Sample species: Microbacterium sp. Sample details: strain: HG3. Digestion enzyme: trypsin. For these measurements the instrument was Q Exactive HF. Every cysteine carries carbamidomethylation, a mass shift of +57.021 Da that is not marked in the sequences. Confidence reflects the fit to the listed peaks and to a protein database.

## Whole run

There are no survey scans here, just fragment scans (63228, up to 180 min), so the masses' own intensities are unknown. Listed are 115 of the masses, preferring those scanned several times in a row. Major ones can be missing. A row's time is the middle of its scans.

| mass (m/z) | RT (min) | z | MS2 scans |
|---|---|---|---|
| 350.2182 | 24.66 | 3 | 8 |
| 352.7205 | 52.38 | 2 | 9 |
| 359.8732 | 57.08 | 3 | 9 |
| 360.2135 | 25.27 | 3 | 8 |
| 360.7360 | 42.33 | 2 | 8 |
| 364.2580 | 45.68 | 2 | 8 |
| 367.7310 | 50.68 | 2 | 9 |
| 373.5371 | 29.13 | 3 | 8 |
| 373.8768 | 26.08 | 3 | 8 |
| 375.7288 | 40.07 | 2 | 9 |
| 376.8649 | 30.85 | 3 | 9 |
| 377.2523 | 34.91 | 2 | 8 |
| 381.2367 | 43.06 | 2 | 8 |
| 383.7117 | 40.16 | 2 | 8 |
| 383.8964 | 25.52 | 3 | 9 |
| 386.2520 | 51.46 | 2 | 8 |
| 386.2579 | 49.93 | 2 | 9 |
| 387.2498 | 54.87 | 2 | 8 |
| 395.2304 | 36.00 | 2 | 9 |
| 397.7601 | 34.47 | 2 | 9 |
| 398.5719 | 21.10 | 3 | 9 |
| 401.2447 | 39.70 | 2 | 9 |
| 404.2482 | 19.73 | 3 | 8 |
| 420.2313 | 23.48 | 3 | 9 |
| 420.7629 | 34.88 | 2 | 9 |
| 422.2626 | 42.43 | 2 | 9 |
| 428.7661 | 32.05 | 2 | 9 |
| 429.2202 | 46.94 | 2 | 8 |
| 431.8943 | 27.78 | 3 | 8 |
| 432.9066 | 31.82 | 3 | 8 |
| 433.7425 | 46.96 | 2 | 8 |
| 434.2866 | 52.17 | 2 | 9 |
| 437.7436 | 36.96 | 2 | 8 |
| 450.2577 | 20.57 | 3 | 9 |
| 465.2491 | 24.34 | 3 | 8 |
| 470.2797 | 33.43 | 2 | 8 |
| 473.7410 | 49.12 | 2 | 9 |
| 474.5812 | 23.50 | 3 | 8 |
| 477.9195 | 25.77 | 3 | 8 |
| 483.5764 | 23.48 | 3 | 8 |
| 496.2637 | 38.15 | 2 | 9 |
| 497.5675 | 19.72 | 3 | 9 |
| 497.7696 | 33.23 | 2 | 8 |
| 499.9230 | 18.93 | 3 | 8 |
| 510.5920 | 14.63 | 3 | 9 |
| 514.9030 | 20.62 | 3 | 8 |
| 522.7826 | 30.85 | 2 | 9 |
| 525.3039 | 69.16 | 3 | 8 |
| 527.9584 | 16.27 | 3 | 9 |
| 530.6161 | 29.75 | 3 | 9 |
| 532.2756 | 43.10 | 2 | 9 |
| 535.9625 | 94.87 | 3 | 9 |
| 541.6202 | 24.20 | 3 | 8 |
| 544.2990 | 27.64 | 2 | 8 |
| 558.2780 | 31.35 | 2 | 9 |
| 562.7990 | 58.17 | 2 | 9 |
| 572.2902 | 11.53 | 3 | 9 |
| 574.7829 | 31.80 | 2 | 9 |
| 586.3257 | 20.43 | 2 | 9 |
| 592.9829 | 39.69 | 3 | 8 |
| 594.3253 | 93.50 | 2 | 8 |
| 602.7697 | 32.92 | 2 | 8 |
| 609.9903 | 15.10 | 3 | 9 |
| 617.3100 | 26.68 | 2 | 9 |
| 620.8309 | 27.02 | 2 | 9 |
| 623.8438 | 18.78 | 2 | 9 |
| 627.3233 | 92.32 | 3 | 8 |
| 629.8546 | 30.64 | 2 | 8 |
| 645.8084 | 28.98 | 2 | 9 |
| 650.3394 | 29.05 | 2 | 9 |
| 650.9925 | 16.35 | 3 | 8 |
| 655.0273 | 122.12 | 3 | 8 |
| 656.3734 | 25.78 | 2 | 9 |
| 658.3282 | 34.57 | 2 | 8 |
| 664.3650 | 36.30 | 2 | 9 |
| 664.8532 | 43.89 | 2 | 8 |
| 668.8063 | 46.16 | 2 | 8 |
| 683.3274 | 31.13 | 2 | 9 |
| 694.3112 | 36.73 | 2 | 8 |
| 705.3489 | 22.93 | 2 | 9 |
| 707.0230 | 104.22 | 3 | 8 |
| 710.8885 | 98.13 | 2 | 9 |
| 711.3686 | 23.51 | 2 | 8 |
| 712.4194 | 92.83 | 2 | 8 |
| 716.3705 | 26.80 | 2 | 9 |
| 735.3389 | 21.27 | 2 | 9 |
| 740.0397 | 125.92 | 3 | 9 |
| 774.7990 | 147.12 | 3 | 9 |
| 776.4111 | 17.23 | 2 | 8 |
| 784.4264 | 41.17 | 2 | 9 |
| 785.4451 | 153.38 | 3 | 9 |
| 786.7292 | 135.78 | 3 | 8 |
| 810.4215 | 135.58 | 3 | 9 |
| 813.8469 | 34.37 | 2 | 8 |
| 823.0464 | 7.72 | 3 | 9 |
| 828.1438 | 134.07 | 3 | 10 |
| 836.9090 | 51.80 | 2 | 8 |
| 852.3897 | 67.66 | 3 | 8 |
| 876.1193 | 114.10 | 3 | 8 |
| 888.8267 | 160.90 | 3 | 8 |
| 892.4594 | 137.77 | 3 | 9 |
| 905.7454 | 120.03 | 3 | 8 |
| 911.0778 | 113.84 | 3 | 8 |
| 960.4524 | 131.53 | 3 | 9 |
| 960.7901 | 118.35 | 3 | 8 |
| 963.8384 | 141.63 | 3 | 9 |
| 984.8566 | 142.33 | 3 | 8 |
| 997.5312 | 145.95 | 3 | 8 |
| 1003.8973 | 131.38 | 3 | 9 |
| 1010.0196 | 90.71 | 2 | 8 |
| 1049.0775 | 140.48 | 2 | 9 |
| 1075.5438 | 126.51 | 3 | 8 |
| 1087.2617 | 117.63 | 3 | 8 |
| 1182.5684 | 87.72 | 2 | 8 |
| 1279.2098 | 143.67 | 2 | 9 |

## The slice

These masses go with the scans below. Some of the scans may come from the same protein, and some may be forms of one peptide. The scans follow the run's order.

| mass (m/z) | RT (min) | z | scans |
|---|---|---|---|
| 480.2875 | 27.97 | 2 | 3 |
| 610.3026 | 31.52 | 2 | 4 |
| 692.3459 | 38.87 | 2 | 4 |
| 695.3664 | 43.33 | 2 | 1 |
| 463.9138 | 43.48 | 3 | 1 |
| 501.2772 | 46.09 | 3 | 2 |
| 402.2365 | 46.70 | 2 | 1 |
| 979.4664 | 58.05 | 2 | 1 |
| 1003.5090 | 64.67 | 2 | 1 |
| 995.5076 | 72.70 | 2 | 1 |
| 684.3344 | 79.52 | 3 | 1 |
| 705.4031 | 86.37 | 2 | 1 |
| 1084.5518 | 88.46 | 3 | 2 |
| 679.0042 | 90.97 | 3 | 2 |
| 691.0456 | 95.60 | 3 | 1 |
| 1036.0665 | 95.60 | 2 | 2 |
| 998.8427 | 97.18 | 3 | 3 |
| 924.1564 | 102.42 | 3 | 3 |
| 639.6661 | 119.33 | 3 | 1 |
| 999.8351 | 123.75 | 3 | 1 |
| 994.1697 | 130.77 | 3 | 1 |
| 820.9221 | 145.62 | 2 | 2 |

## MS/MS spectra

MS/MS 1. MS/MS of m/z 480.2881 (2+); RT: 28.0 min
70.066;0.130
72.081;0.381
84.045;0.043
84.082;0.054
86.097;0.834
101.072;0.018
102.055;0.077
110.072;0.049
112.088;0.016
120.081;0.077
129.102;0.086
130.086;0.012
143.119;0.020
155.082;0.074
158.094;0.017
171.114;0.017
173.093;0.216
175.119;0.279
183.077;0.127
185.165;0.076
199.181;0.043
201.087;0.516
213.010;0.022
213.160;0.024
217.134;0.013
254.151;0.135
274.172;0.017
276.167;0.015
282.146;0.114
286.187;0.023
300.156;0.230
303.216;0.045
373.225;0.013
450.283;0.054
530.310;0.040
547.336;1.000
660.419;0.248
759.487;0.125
Fragment annotation:
- 70.07: imm. P
- 72.08: imm. V
- 84.05: imm. E-H2O
- 84.08: imm. K-NH3
- 86.10: imm. L/I
- 102.06: a1
- 112.09: imm. R-NH3
- 120.08: imm. F
- 143.12: internal-AV-CO
- 158.09: y1-NH3
- 171.11: internal-AV
- 173.09: a2
- 175.12: y1
- 183.08: b2-H2O
- 185.17: internal-VL-CO
- 201.09: b2
- 213.16: internal-VL
- 274.17: y4^2
- 282.15: b3-H2O
- 286.19: y2-NH3
- 300.16: b3
- 303.22: y2
- 373.23: internal-PFK
- 450.28: y3
- 530.31: y4-NH3
- 547.34: y4
- 660.42: y5
- 759.49: y6
Candidate: EAVLPFKR
Chance of being right: 99%
Other possibilities: n/a

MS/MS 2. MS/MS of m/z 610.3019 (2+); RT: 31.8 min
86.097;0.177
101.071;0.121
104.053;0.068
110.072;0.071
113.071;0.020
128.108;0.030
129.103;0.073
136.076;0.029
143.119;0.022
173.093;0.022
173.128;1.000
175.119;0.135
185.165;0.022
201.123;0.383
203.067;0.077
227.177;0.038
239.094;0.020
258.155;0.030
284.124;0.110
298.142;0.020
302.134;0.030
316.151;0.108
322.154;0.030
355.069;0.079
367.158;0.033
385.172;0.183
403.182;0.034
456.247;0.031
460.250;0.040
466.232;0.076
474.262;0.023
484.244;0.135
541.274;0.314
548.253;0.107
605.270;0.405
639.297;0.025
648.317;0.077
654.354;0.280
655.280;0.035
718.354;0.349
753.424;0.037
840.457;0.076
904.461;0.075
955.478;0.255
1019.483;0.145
Fragment annotation:
- 86.10: imm. L/I
- 104.05: imm. M
- 173.13: a2
- 175.12: y1
- 201.12: b2
- 203.07: internal-DS
- 258.16: y2-CH4SO
- 284.12: internal-GPE
- 298.14: b3-H2O
- 302.13: internal-VDS
- 316.15: b3
- 322.15: y2
- 385.17: b4-H2O
- 403.18: b4
- 484.24: b5-H2O
- 541.27: y5-CH4SO
- 548.25: y4
- 605.27: y5
- 654.35: y6-CH4SO
- 718.35: y6
- 753.42: y7-CH4SO
- 840.46: y8-CH4SO
- 904.46: y8
- 955.48: y9-CH4SO
- 1019.48: y9
Candidate: TVDSVLGPEM[Oxidation]R
Chance of being right: 99%
Other possibilities: n/a

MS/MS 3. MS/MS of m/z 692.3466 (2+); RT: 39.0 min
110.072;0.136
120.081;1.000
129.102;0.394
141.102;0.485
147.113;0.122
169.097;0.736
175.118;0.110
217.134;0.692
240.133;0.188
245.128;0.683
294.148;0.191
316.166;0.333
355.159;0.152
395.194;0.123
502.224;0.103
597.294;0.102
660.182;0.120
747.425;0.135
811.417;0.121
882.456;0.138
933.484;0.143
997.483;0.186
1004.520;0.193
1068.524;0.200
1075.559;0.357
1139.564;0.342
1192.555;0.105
Fragment annotation:
- 120.08: imm. F
- 129.10: y1-H2O
- 141.10: internal-PA-CO
- 147.11: y1
- 169.10: internal-PA
- 217.13: a2
- 240.13: internal-PAA
- 245.13: b2
- 294.15: y2
- 316.17: b3
- 355.16: internal-PAAD
- 395.19: y3
- 502.22: b5
- 597.29: y5
- 747.43: y7-CH4SO
- 811.42: y7
- 882.46: y8
- 933.48: y9-CH4SO
- 997.48: y9
- 1004.52: y10-CH4SO
- 1068.52: y10
- 1075.56: y11-CH4SO
- 1139.56: y11
Candidate: FPAADATLTTTM[Oxidation]K
Chance of being right: 99%
Other possibilities: n/a

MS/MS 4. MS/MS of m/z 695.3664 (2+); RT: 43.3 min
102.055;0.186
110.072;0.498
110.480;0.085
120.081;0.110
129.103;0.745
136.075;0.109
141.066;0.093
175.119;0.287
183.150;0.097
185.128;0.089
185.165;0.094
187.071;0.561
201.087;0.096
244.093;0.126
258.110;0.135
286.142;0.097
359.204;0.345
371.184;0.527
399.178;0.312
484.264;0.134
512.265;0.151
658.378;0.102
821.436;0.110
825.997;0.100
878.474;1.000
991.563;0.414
Fragment annotation:
- 110.07: imm. H
- 120.08: imm. F
- 136.08: imm. Y
- 175.12: y1
- 359.20: y3
- 371.18: a4
- 399.18: b4
- 484.26: a5
- 512.27: b5
- 658.38: y6
- 821.44: y7
- 878.47: y8
- 991.56: y9
Candidate: FGGHIGYSVIPSR
Chance of being right: 99%
Other possibilities: n/a

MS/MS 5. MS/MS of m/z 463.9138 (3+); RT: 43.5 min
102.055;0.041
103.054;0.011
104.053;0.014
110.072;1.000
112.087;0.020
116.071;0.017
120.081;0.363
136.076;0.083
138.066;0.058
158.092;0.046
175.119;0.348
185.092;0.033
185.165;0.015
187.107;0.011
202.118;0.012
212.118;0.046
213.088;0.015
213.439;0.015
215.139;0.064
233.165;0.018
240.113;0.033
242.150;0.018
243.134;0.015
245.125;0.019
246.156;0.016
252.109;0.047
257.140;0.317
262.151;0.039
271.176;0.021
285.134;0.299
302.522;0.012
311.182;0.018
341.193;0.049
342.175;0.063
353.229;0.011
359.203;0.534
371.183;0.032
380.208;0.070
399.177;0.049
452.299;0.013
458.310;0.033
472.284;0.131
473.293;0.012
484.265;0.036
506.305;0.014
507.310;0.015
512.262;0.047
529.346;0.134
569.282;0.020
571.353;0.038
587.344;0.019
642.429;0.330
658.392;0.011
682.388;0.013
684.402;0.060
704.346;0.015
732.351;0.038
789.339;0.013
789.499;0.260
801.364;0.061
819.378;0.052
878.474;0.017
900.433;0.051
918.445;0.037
Same neutral mass as scan 4, in a different charge state and at about the same time. Shared peaks include scan 4's b4, b5, y1, y3, y6 and y8.
Fragment annotation:
- 110.07: imm. H
- 112.09: imm. R-NH3
- 120.08: imm. F
- 136.08: imm. Y
- 158.09: y1-NH3
- 175.12: y1
- 185.09: internal-PS
- 187.11: internal-SV
- 245.13: y2-NH3
- 252.11: internal-GGH
- 262.15: y2
- 341.19: y3-H2O
- 342.18: y3-NH3
- 359.20: y3
- 371.18: a4
- 399.18: b4
- 472.28: y4
- 484.27: a5
- 512.26: b5
- 569.28: b6
- 571.35: y5
- 658.39: y6
- 704.35: a7
- 732.35: b7
- 801.36: b8-H2O
- 819.38: b8
- 878.47: y8
- 900.43: b9-H2O
- 918.45: b9
Candidate: FGGHIGYSVIPSR
Chance of being right: 99%
Other possibilities: n/a
Further peaks fit a co-eluting peptide: HFIAGLLR (2+), giving b2 285.13, y4 458.31, y5 529.35, y6 642.43, y7 789.50

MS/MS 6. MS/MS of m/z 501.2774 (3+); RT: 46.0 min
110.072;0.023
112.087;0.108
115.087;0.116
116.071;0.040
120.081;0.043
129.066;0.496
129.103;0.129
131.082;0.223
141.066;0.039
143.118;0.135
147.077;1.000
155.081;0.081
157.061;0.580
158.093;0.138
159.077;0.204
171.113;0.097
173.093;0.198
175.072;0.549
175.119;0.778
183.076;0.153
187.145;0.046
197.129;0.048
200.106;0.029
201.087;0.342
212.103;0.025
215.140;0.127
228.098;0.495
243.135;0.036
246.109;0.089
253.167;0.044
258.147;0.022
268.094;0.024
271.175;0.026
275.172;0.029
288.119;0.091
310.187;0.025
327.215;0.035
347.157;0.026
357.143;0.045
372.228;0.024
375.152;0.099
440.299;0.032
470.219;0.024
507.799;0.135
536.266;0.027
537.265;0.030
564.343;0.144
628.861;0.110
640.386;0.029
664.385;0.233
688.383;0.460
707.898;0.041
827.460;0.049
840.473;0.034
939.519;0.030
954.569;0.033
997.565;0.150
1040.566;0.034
Fragment annotation:
- 112.09: imm. R-NH3
- 131.08: internal-SA-CO
- 141.07: internal-SA-H2O
- 143.12: internal-LG-CO
- 147.08: a2
- 157.06: b2-H2O
- 158.09: y1-NH3
- 159.08: internal-SA
- 171.11: internal-LG
- 173.09: internal-AE-CO
- 175.07: b2
- 175.12: y1
- 183.08: internal-AE-H2O
- 187.15: internal-TL-CO
- 197.13: internal-TL-H2O
- 201.09: internal-AE
- 215.14: internal-TL
- 228.10: b3-H2O
- 243.14: internal-EL
- 246.11: b3
- 271.18: y2-NH3
- 288.12: internal-SAE
- 327.22: internal-GLR
- 347.16: a4
- 357.14: b4-H2O
- 372.23: y3-NH3
- 375.15: b4
- 440.30: internal-LGLR
- 507.80: y9^2
- 564.34: y10^2
- 628.86: y11^2
- 664.39: y12^2
- 688.38: y6
- 707.90: y13^2
- 827.46: y7-NH3
- 997.57: y9-NH3
Candidate: SSAELGLRPAMTLR
Chance of being right: 99%
Other possibilities: n/a

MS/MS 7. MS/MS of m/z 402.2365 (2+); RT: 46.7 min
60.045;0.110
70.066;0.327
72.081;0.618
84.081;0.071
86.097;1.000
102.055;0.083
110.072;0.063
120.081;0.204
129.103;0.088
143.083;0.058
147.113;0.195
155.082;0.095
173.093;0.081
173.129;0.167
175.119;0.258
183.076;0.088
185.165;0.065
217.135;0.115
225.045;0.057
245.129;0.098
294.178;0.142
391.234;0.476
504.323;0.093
Relative to scan 1, the neutral mass is about 156.10 Da lighter. Shifted by that mass: that scan's y2 to 147.11 (y1 here), y3 to 294.18 (y2 here), y4 to 391.23 (y3 here), y5 to 504.32 (y4 here).
Fragment annotation:
- 70.07: imm. P
- 72.08: imm. V
- 84.08: imm. K-NH3
- 86.10: imm. L/I
- 102.06: a1
- 120.08: imm. F
- 129.10: y1-H2O
- 147.11: y1
- 173.09: a2
- 183.08: b2-H2O
- 217.14: internal-PF-CO
- 245.13: internal-PF
- 294.18: y2
- 391.23: y3
- 504.32: y4
Candidate: EAVLPFK
Chance of being right: 80%
Other possibilities: anything else (20%)

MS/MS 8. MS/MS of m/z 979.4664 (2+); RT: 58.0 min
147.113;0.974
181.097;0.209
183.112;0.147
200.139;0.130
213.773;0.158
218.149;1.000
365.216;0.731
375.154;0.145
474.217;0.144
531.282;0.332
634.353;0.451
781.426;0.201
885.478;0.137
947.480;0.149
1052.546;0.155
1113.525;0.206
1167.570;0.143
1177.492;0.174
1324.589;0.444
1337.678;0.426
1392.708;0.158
Fragment annotation:
- 147.11: y1
- 200.14: y2-H2O
- 218.15: y2
- 365.22: y3
- 375.15: b4
- 474.22: b5
- 634.35: y6
- 781.43: y7
- 1052.55: y9
- 1167.57: y10
- 1324.59: b12
- 1337.68: y12
Candidate: STGEVM[Oxidation]GIDRDFPTAFAK
Chance of being right: 50%
Other possibilities: STGEVM[Oxidation]GLDRDFPTAFAK (50%)

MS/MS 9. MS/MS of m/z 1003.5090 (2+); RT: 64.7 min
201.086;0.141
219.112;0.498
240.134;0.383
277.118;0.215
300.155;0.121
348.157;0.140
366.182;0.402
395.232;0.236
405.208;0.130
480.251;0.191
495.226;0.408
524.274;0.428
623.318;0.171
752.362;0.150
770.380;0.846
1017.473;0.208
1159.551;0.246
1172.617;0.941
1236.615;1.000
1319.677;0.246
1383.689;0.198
Fragment annotation:
- 219.11: b2
- 240.13: internal-PAA
- 277.12: y2-NH3
- 348.16: internal-AFE
- 366.18: b3
- 495.23: b4
- 623.32: b5
- 770.38: b6
- 1172.62: y12-CH4SO
- 1236.62: y12
- 1319.68: y13-CH4SO
- 1383.69: y13
Candidate: FAFEKFPAADATLTTTM[Oxidation]K
Chance of being right: 90%
Other possibilities: n/a

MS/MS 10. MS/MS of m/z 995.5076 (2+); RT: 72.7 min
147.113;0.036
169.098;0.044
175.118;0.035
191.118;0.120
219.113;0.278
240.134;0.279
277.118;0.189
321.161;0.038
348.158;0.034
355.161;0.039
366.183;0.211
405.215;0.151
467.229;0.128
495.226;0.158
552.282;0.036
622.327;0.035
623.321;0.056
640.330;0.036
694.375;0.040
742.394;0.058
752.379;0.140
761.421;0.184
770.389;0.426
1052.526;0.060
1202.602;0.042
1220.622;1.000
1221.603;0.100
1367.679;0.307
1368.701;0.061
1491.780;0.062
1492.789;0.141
Against scan 9, the neutral mass is about 16.00 Da lighter. Recurring here: scan 9's b2, b3, b4, b5 and b6. Moved by the same mass: scan 9's y12 to 1220.62, y13 to 1367.68.
Fragment annotation:
- 147.11: y1
- 169.10: internal-PA
- 191.12: a2
- 219.11: b2
- 240.13: internal-PAA
- 277.12: internal-FE
- 348.16: internal-AFE
- 355.16: internal-PAAD
- 366.18: b3
- 405.22: internal-FEK
- 467.23: a4
- 495.23: b4
- 552.28: internal-FEKF
- 623.32: b5
- 694.38: y6
- 742.39: a6
- 752.38: b6-H2O
- 770.39: b6
- 1052.53: y10
- 1202.60: y12-H2O
- 1220.62: y12
- 1367.68: y13
Candidate: FAFEKFPAADATLTTTMK
Chance of being right: 90%
Other possibilities: n/a

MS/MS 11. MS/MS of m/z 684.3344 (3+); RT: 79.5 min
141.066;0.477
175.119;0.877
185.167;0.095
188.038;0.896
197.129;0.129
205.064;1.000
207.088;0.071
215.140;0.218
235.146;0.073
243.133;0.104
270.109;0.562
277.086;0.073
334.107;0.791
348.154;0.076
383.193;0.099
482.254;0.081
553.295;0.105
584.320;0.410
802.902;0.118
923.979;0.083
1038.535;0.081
Fragment annotation:
- 141.07: b2-CH4SO
- 175.12: y1
- 205.06: b2
- 215.14: internal-EI-CO
- 243.13: internal-EI
- 270.11: b3-CH4SO
- 277.09: internal-M[Oxidation]E
- 334.11: b3
- 383.19: b4-CH4SO
- 584.32: y4
- 802.90: y13^2
- 923.98: y15^2
- 1038.54: y8-NH3
Candidate: GM[Oxidation]EIVYDTASLRDYFVR
Chance of being right: 90%
Other possibilities: n/a

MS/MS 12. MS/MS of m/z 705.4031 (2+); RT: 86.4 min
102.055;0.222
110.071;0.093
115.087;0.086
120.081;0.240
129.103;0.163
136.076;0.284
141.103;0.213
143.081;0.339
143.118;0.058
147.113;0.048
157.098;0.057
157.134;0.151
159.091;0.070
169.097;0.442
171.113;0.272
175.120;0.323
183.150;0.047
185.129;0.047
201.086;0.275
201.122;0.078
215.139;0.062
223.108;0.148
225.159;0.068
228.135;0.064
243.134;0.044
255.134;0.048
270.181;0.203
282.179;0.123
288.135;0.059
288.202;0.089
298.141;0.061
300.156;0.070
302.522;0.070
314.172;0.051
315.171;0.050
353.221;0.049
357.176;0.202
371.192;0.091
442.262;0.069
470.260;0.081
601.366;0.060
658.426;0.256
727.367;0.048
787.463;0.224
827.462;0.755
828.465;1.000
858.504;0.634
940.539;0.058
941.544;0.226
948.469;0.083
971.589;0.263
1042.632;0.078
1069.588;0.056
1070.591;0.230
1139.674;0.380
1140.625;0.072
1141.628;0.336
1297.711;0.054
Fragment annotation:
- 102.06: imm. E
- 143.12: a2
- 171.11: b2
- 175.12: y1
- 228.14: internal-GVA
- 270.18: b3
- 288.20: y2
- 298.14: internal-PEA
- 300.16: internal-VAE
- 314.17: internal-AEI
- 357.18: internal-GVAE
- 470.26: b5
- 601.37: y5
- 827.46: y7
- 940.54: y8
- 1069.59: y9
- 1140.63: y10
Candidate: IGVAEIPEALELR
Chance of being right: 85%
Other possibilities: LGVAEIPEALELR (10%)

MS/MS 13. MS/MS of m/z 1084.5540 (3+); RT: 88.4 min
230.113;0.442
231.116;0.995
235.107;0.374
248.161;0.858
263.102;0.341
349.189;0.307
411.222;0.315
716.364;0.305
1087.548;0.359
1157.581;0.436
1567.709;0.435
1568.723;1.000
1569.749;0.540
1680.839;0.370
Fragment annotation:
- 230.11: internal-TQ
- 231.12: b2
- 235.11: internal-YA
- 248.16: y2
- 411.22: y3
- 716.36: y6
- 1157.58: y11
- 1567.71: y15
- 1568.72: y15+i
- 1680.84: y16
Candidate: MVTQYALAGHDGLLVIGTDHAAEAVTGFYTK with an M+2 precursor
Chance of being right: 60%
Other possibilities: anything else (40%)

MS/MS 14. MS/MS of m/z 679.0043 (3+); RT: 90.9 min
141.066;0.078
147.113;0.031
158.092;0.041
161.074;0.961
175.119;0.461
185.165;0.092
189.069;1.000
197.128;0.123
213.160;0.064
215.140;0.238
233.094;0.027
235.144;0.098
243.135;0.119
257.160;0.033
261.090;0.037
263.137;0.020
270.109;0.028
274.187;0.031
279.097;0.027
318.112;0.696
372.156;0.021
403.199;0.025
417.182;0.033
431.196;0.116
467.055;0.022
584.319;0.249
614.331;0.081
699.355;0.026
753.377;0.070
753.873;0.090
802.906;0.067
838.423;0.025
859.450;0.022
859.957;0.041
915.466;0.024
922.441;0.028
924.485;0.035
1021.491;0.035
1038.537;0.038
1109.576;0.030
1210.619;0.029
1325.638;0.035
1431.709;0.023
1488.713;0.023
Against scan 11, this peptide measures about 15.99 Da lighter. Recurring here: that scan's y1, y4 and y13^2. Moved by the same mass: scan 11's b2 to 189.07, b3 to 318.11.
Fragment annotation:
- 158.09: y1-NH3
- 161.07: a2
- 175.12: y1
- 185.17: internal-IV-CO
- 189.07: b2
- 213.16: internal-IV
- 215.14: internal-EI-CO
- 233.09: internal-ME-CO
- 235.14: internal-VY-CO
- 243.14: internal-EI
- 257.16: y2-NH3
- 261.09: internal-ME
- 263.14: internal-VY
- 274.19: y2
- 279.10: internal-YD
- 318.11: b3
- 403.20: a4
- 431.20: b4
- 584.32: y4
- 614.33: y10^2
- 753.38: y12^2
- 753.87: y12^2+i
- 802.91: y13^2
- 838.42: y6-NH3
- 859.45: y14^2
- 859.96: y14^2+i
- 915.47: y15-NH3^2
- 922.44: b16-NH3^2
- 1038.54: y8-NH3
- 1109.58: y9-NH3
- 1210.62: y10-NH3
- 1325.64: y11-NH3
- 1488.71: y12-NH3
Candidate: GMEIVYDTASLRDYFVR
Chance of being right: 99%
Other possibilities: n/a

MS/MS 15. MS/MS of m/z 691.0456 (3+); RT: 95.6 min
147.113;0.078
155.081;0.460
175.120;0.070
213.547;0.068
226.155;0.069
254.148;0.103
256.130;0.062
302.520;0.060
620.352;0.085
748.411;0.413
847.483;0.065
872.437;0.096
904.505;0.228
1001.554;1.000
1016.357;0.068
Fragment annotation:
- 155.08: internal-PG
- 175.12: y1
- 254.15: internal-VPG
- 256.13: b3-H2O
- 620.35: y5
- 748.41: y7
- 847.48: y8
- 872.44: b9
- 904.51: y9
- 1001.55: y10
Candidate: TTALEADGLVVPGVGAFQAVR
Chance of being right: 90%
Other possibilities: n/a

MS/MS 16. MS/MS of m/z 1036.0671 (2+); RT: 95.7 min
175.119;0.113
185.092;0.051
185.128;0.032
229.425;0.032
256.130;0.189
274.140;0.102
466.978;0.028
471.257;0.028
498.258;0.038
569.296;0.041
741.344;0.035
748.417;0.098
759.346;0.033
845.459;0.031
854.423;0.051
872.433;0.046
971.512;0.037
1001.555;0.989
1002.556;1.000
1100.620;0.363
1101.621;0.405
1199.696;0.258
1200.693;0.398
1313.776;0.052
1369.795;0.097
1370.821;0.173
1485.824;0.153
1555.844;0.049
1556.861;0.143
The same neutral mass as scan 15, at another charge and at about the same time. Shared peaks include scan 15's b9, y1, y7 and y10.
Fragment annotation:
- 175.12: y1
- 185.09: b2-H2O
- 185.13: internal-AL
- 256.13: b3-H2O
- 274.14: b3
- 498.26: b5-H2O
- 569.30: b6-H2O
- 741.34: b8-H2O
- 748.42: y7
- 759.35: b8
- 854.42: b9-H2O
- 872.43: b9
- 971.51: b10
- 1001.56: y10
- 1002.56: y10+i
- 1100.62: y11
- 1101.62: y11+i
- 1199.70: y12
- 1369.80: y14
- 1555.84: y16
Candidate: TTALEADGLVVPGVGAFQAVR
Chance of being right: 90%
Other possibilities: n/a

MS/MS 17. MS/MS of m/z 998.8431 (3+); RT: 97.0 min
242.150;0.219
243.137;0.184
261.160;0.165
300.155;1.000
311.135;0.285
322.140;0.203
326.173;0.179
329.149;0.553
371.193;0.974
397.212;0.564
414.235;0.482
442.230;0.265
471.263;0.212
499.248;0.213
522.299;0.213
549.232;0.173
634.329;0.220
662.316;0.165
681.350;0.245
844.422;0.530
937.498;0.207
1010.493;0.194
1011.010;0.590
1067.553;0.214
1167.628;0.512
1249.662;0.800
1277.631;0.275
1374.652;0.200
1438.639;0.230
Fragment annotation:
- 261.16: internal-LF
- 300.16: b3
- 322.14: internal-GYT
- 326.17: y5^2
- 371.19: b4
- 414.24: a5
- 442.23: b5
- 499.25: b6
- 522.30: y4
- 634.33: y5-NH3
- 662.32: b7
- 844.42: b9-H2O
- 1010.49: y18^2
- 1249.66: y10
Candidate: GIEAAGYTVLGTSPEAIDLAEERELFSR
Chance of being right: 90%
Other possibilities: n/a

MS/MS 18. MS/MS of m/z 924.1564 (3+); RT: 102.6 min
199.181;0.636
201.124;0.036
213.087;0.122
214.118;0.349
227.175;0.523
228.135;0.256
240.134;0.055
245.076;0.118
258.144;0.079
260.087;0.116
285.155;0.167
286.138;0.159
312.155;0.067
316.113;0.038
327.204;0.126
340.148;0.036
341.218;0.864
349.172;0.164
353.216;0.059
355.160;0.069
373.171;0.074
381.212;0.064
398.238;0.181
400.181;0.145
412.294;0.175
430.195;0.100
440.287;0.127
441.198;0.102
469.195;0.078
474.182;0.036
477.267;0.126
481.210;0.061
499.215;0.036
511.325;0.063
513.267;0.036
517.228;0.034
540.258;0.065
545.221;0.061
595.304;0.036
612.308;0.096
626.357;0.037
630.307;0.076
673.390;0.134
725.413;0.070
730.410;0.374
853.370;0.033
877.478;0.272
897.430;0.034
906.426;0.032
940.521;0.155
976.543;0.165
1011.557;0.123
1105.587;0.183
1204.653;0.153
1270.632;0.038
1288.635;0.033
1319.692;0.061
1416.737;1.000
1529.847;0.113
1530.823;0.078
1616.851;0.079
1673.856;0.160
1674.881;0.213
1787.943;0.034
Fragment annotation:
- 199.18: a2
- 201.12: internal-SL
- 213.09: internal-PD
- 214.12: internal-NV
- 227.18: b2
- 228.14: internal-LN
- 240.13: internal-LGS-H2O
- 258.14: internal-LGS
- 260.09: internal-SGD
- 285.16: internal-NVA
- 286.14: internal-VAD
- 312.16: internal-PDV
- 327.20: internal-LNV
- 341.22: b3
- 349.17: y3
- 373.17: internal-ADVS
- 398.24: internal-LNVA
- 400.18: internal-NVAD
- 412.29: a4
- 440.29: b4
- 441.20: internal-PDVE
- 477.27: y4
- 511.33: b5
- 626.36: b6
- 673.39: y6
- 725.41: b7
- 730.41: y7
- 877.48: y8
- 976.54: y9
- 1105.59: y10
- 1204.65: y11
- 1319.69: y12
- 1416.74: y13
- 1616.85: y15
- 1673.86: y16
Candidate: ILNVADVSGDLGSLPDVEVFGPVKSDK
Chance of being right: 50%
Other possibilities: ILNVADVSGDIGSLPDVEVFGPVKSDK (50%)

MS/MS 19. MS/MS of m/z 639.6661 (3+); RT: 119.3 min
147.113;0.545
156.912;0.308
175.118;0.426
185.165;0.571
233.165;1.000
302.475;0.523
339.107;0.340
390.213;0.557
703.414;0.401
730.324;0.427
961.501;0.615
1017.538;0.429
Fragment annotation:
- 147.11: y1
- 390.21: y3
- 703.41: y6
- 730.32: b7
- 961.50: y8
Candidate: DSPTTEVLLEESILGWK
Chance of being right: 90%
Other possibilities: n/a

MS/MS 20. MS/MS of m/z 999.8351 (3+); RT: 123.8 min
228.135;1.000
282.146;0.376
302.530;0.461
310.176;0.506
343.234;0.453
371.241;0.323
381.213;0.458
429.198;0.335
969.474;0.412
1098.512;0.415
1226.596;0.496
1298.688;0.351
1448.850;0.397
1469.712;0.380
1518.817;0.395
Fragment annotation:
- 371.24: y3-CH4SO
- 429.20: internal-PTTE
- 969.47: y7
- 1098.51: y8
- 1226.60: y9
- 1298.69: y21^2
- 1469.71: y11
Candidate: DSPTTEVLLEESILGWKEYELELM[Oxidation]R with an M+1 precursor
Chance of being right: 60%
Other possibilities: anything else (40%)

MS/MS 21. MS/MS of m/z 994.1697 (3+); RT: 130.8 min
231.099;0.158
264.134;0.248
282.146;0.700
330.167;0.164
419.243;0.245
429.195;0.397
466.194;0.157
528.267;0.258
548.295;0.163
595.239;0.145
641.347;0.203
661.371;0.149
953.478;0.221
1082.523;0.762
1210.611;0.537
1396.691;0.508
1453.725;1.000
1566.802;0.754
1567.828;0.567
Fragment annotation:
- 231.10: internal-TE
- 330.17: internal-TEV
- 419.24: y3
- 528.27: internal-PTTEV
- 548.30: y4
- 641.35: internal-PTTEVL
- 661.37: y5
- 953.48: y7
- 1082.52: y8
- 1210.61: y9
- 1396.69: y10
- 1453.73: y11
- 1566.80: y12
Candidate: DSPTTEVLLEESILGWKEYELELMR
Chance of being right: 90%
Other possibilities: n/a

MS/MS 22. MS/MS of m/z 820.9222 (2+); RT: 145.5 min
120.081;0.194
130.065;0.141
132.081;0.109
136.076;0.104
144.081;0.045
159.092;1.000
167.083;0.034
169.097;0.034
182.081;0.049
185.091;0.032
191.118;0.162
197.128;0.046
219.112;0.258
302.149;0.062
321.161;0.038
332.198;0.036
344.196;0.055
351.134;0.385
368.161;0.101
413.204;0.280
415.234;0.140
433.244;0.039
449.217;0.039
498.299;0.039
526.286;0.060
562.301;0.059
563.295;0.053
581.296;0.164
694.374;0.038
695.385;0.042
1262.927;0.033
Fragment annotation:
- 120.08: imm. F
- 136.08: imm. Y
- 159.09: imm. W
- 167.08: internal-PS-H2O
- 169.10: internal-PA
- 182.08: y1
- 185.09: internal-PS
- 191.12: a2
- 219.11: b2
- 332.20: b3
- 368.16: y2
- 413.20: internal-PSLD
- 415.23: b4-H2O
- 433.24: b4
- 526.29: internal-PSLDI
- 562.30: b5-H2O
- 581.30: internal-PAPSLD
Candidate: AFITFPAPSLDIWY
Chance of being right: 90%
Other possibilities: n/a

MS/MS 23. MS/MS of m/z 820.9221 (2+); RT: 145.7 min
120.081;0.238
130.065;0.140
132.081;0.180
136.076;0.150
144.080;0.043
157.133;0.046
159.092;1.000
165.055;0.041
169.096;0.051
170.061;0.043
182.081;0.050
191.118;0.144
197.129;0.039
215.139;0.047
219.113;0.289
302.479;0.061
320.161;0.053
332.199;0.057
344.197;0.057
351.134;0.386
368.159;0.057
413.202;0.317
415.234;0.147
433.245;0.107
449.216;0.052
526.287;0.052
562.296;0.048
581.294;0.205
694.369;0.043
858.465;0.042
The same precursor as scan 22 and at about the same time. The peaks in common include scan 22's b2, b3, b4, y1 and y2.
Fragment annotation:
- 120.08: imm. F
- 136.08: imm. Y
- 159.09: imm. W
- 169.10: internal-PA
- 182.08: y1
- 191.12: a2
- 197.13: internal-IT-H2O
- 215.14: internal-IT
- 219.11: b2
- 332.20: b3
- 368.16: y2
- 413.20: internal-PSLD
- 415.23: b4-H2O
- 433.25: b4
- 526.29: internal-PSLDI
- 562.30: b5-H2O
- 581.29: internal-PAPSLD
Candidate: AFITFPAPSLDIWY
Chance of being right: 90%
Other possibilities: n/a

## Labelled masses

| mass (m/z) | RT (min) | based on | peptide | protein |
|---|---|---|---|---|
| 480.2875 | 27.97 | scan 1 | EAVLPFKR | carB |
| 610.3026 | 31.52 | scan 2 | TVDSVLGPEM[Oxidation]R | carB |
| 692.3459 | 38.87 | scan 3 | FPAADATLTTTM[Oxidation]K | carB |
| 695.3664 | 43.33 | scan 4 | FGGHIGYSVIPSR | - |
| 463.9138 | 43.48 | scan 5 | FGGHIGYSVIPSR | - |
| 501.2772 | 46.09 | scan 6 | SSAELGLRPAMTLR | Alanine racemase (A0A4Y4B844) |
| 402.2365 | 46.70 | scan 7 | EAVLPFK (uncertain) | carB, if the peptide is right |
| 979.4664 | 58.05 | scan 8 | STGEVM[Oxidation]GIDRDFPTAFAK (I or L uncertain) | carB |
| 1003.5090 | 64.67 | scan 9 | FAFEKFPAADATLTTTM[Oxidation]K | carB |
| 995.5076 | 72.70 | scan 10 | FAFEKFPAADATLTTTMK | carB |
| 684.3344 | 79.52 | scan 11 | GM[Oxidation]EIVYDTASLRDYFVR | carB |
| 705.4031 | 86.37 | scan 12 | IGVAEIPEALELR | Alanine racemase (A0A4Y4B844) |
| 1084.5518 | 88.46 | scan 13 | MVTQYALAGHDGLLVIGTDHAAEAVTGFYTK with an M+2 precursor (uncertain) | - |
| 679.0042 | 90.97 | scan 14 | GMEIVYDTASLRDYFVR | carB |
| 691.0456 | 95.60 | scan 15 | TTALEADGLVVPGVGAFQAVR | - |
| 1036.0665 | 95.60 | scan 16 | TTALEADGLVVPGVGAFQAVR | - |
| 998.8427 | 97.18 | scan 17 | GIEAAGYTVLGTSPEAIDLAEERELFSR | carB |
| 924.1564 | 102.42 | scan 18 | ILNVADVSGDLGSLPDVEVFGPVKSDK (I or L uncertain) | - |
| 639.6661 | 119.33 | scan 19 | DSPTTEVLLEESILGWK | carB |
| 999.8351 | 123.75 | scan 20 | DSPTTEVLLEESILGWKEYELELM[Oxidation]R with an M+1 precursor (uncertain) | carB, if the peptide is right |
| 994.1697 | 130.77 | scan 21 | DSPTTEVLLEESILGWKEYELELMR | carB |
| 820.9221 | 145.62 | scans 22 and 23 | AFITFPAPSLDIWY | - |

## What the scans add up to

- Scans 1, 2, 3, 8, 9, 10, 11, 14, 17, 19 and 21: 9 peptides of Carbamoyl phosphate synthase large chain (carB, A0AAJ5VEA5, Microbacterium maritypicum). These scans cover residues 198-222, 361-378, 650-677, 721-737, 901-908 and 916-944 of its 1095 residues. Scans 7 and 20 may belong here too.
- Scans 6 and 12: 2 peptides of Alanine racemase (alr_2, A0A4Y4B844, Microbacterium maritypicum). These scans cover residues 58-70 and 232-245 of its 368 residues.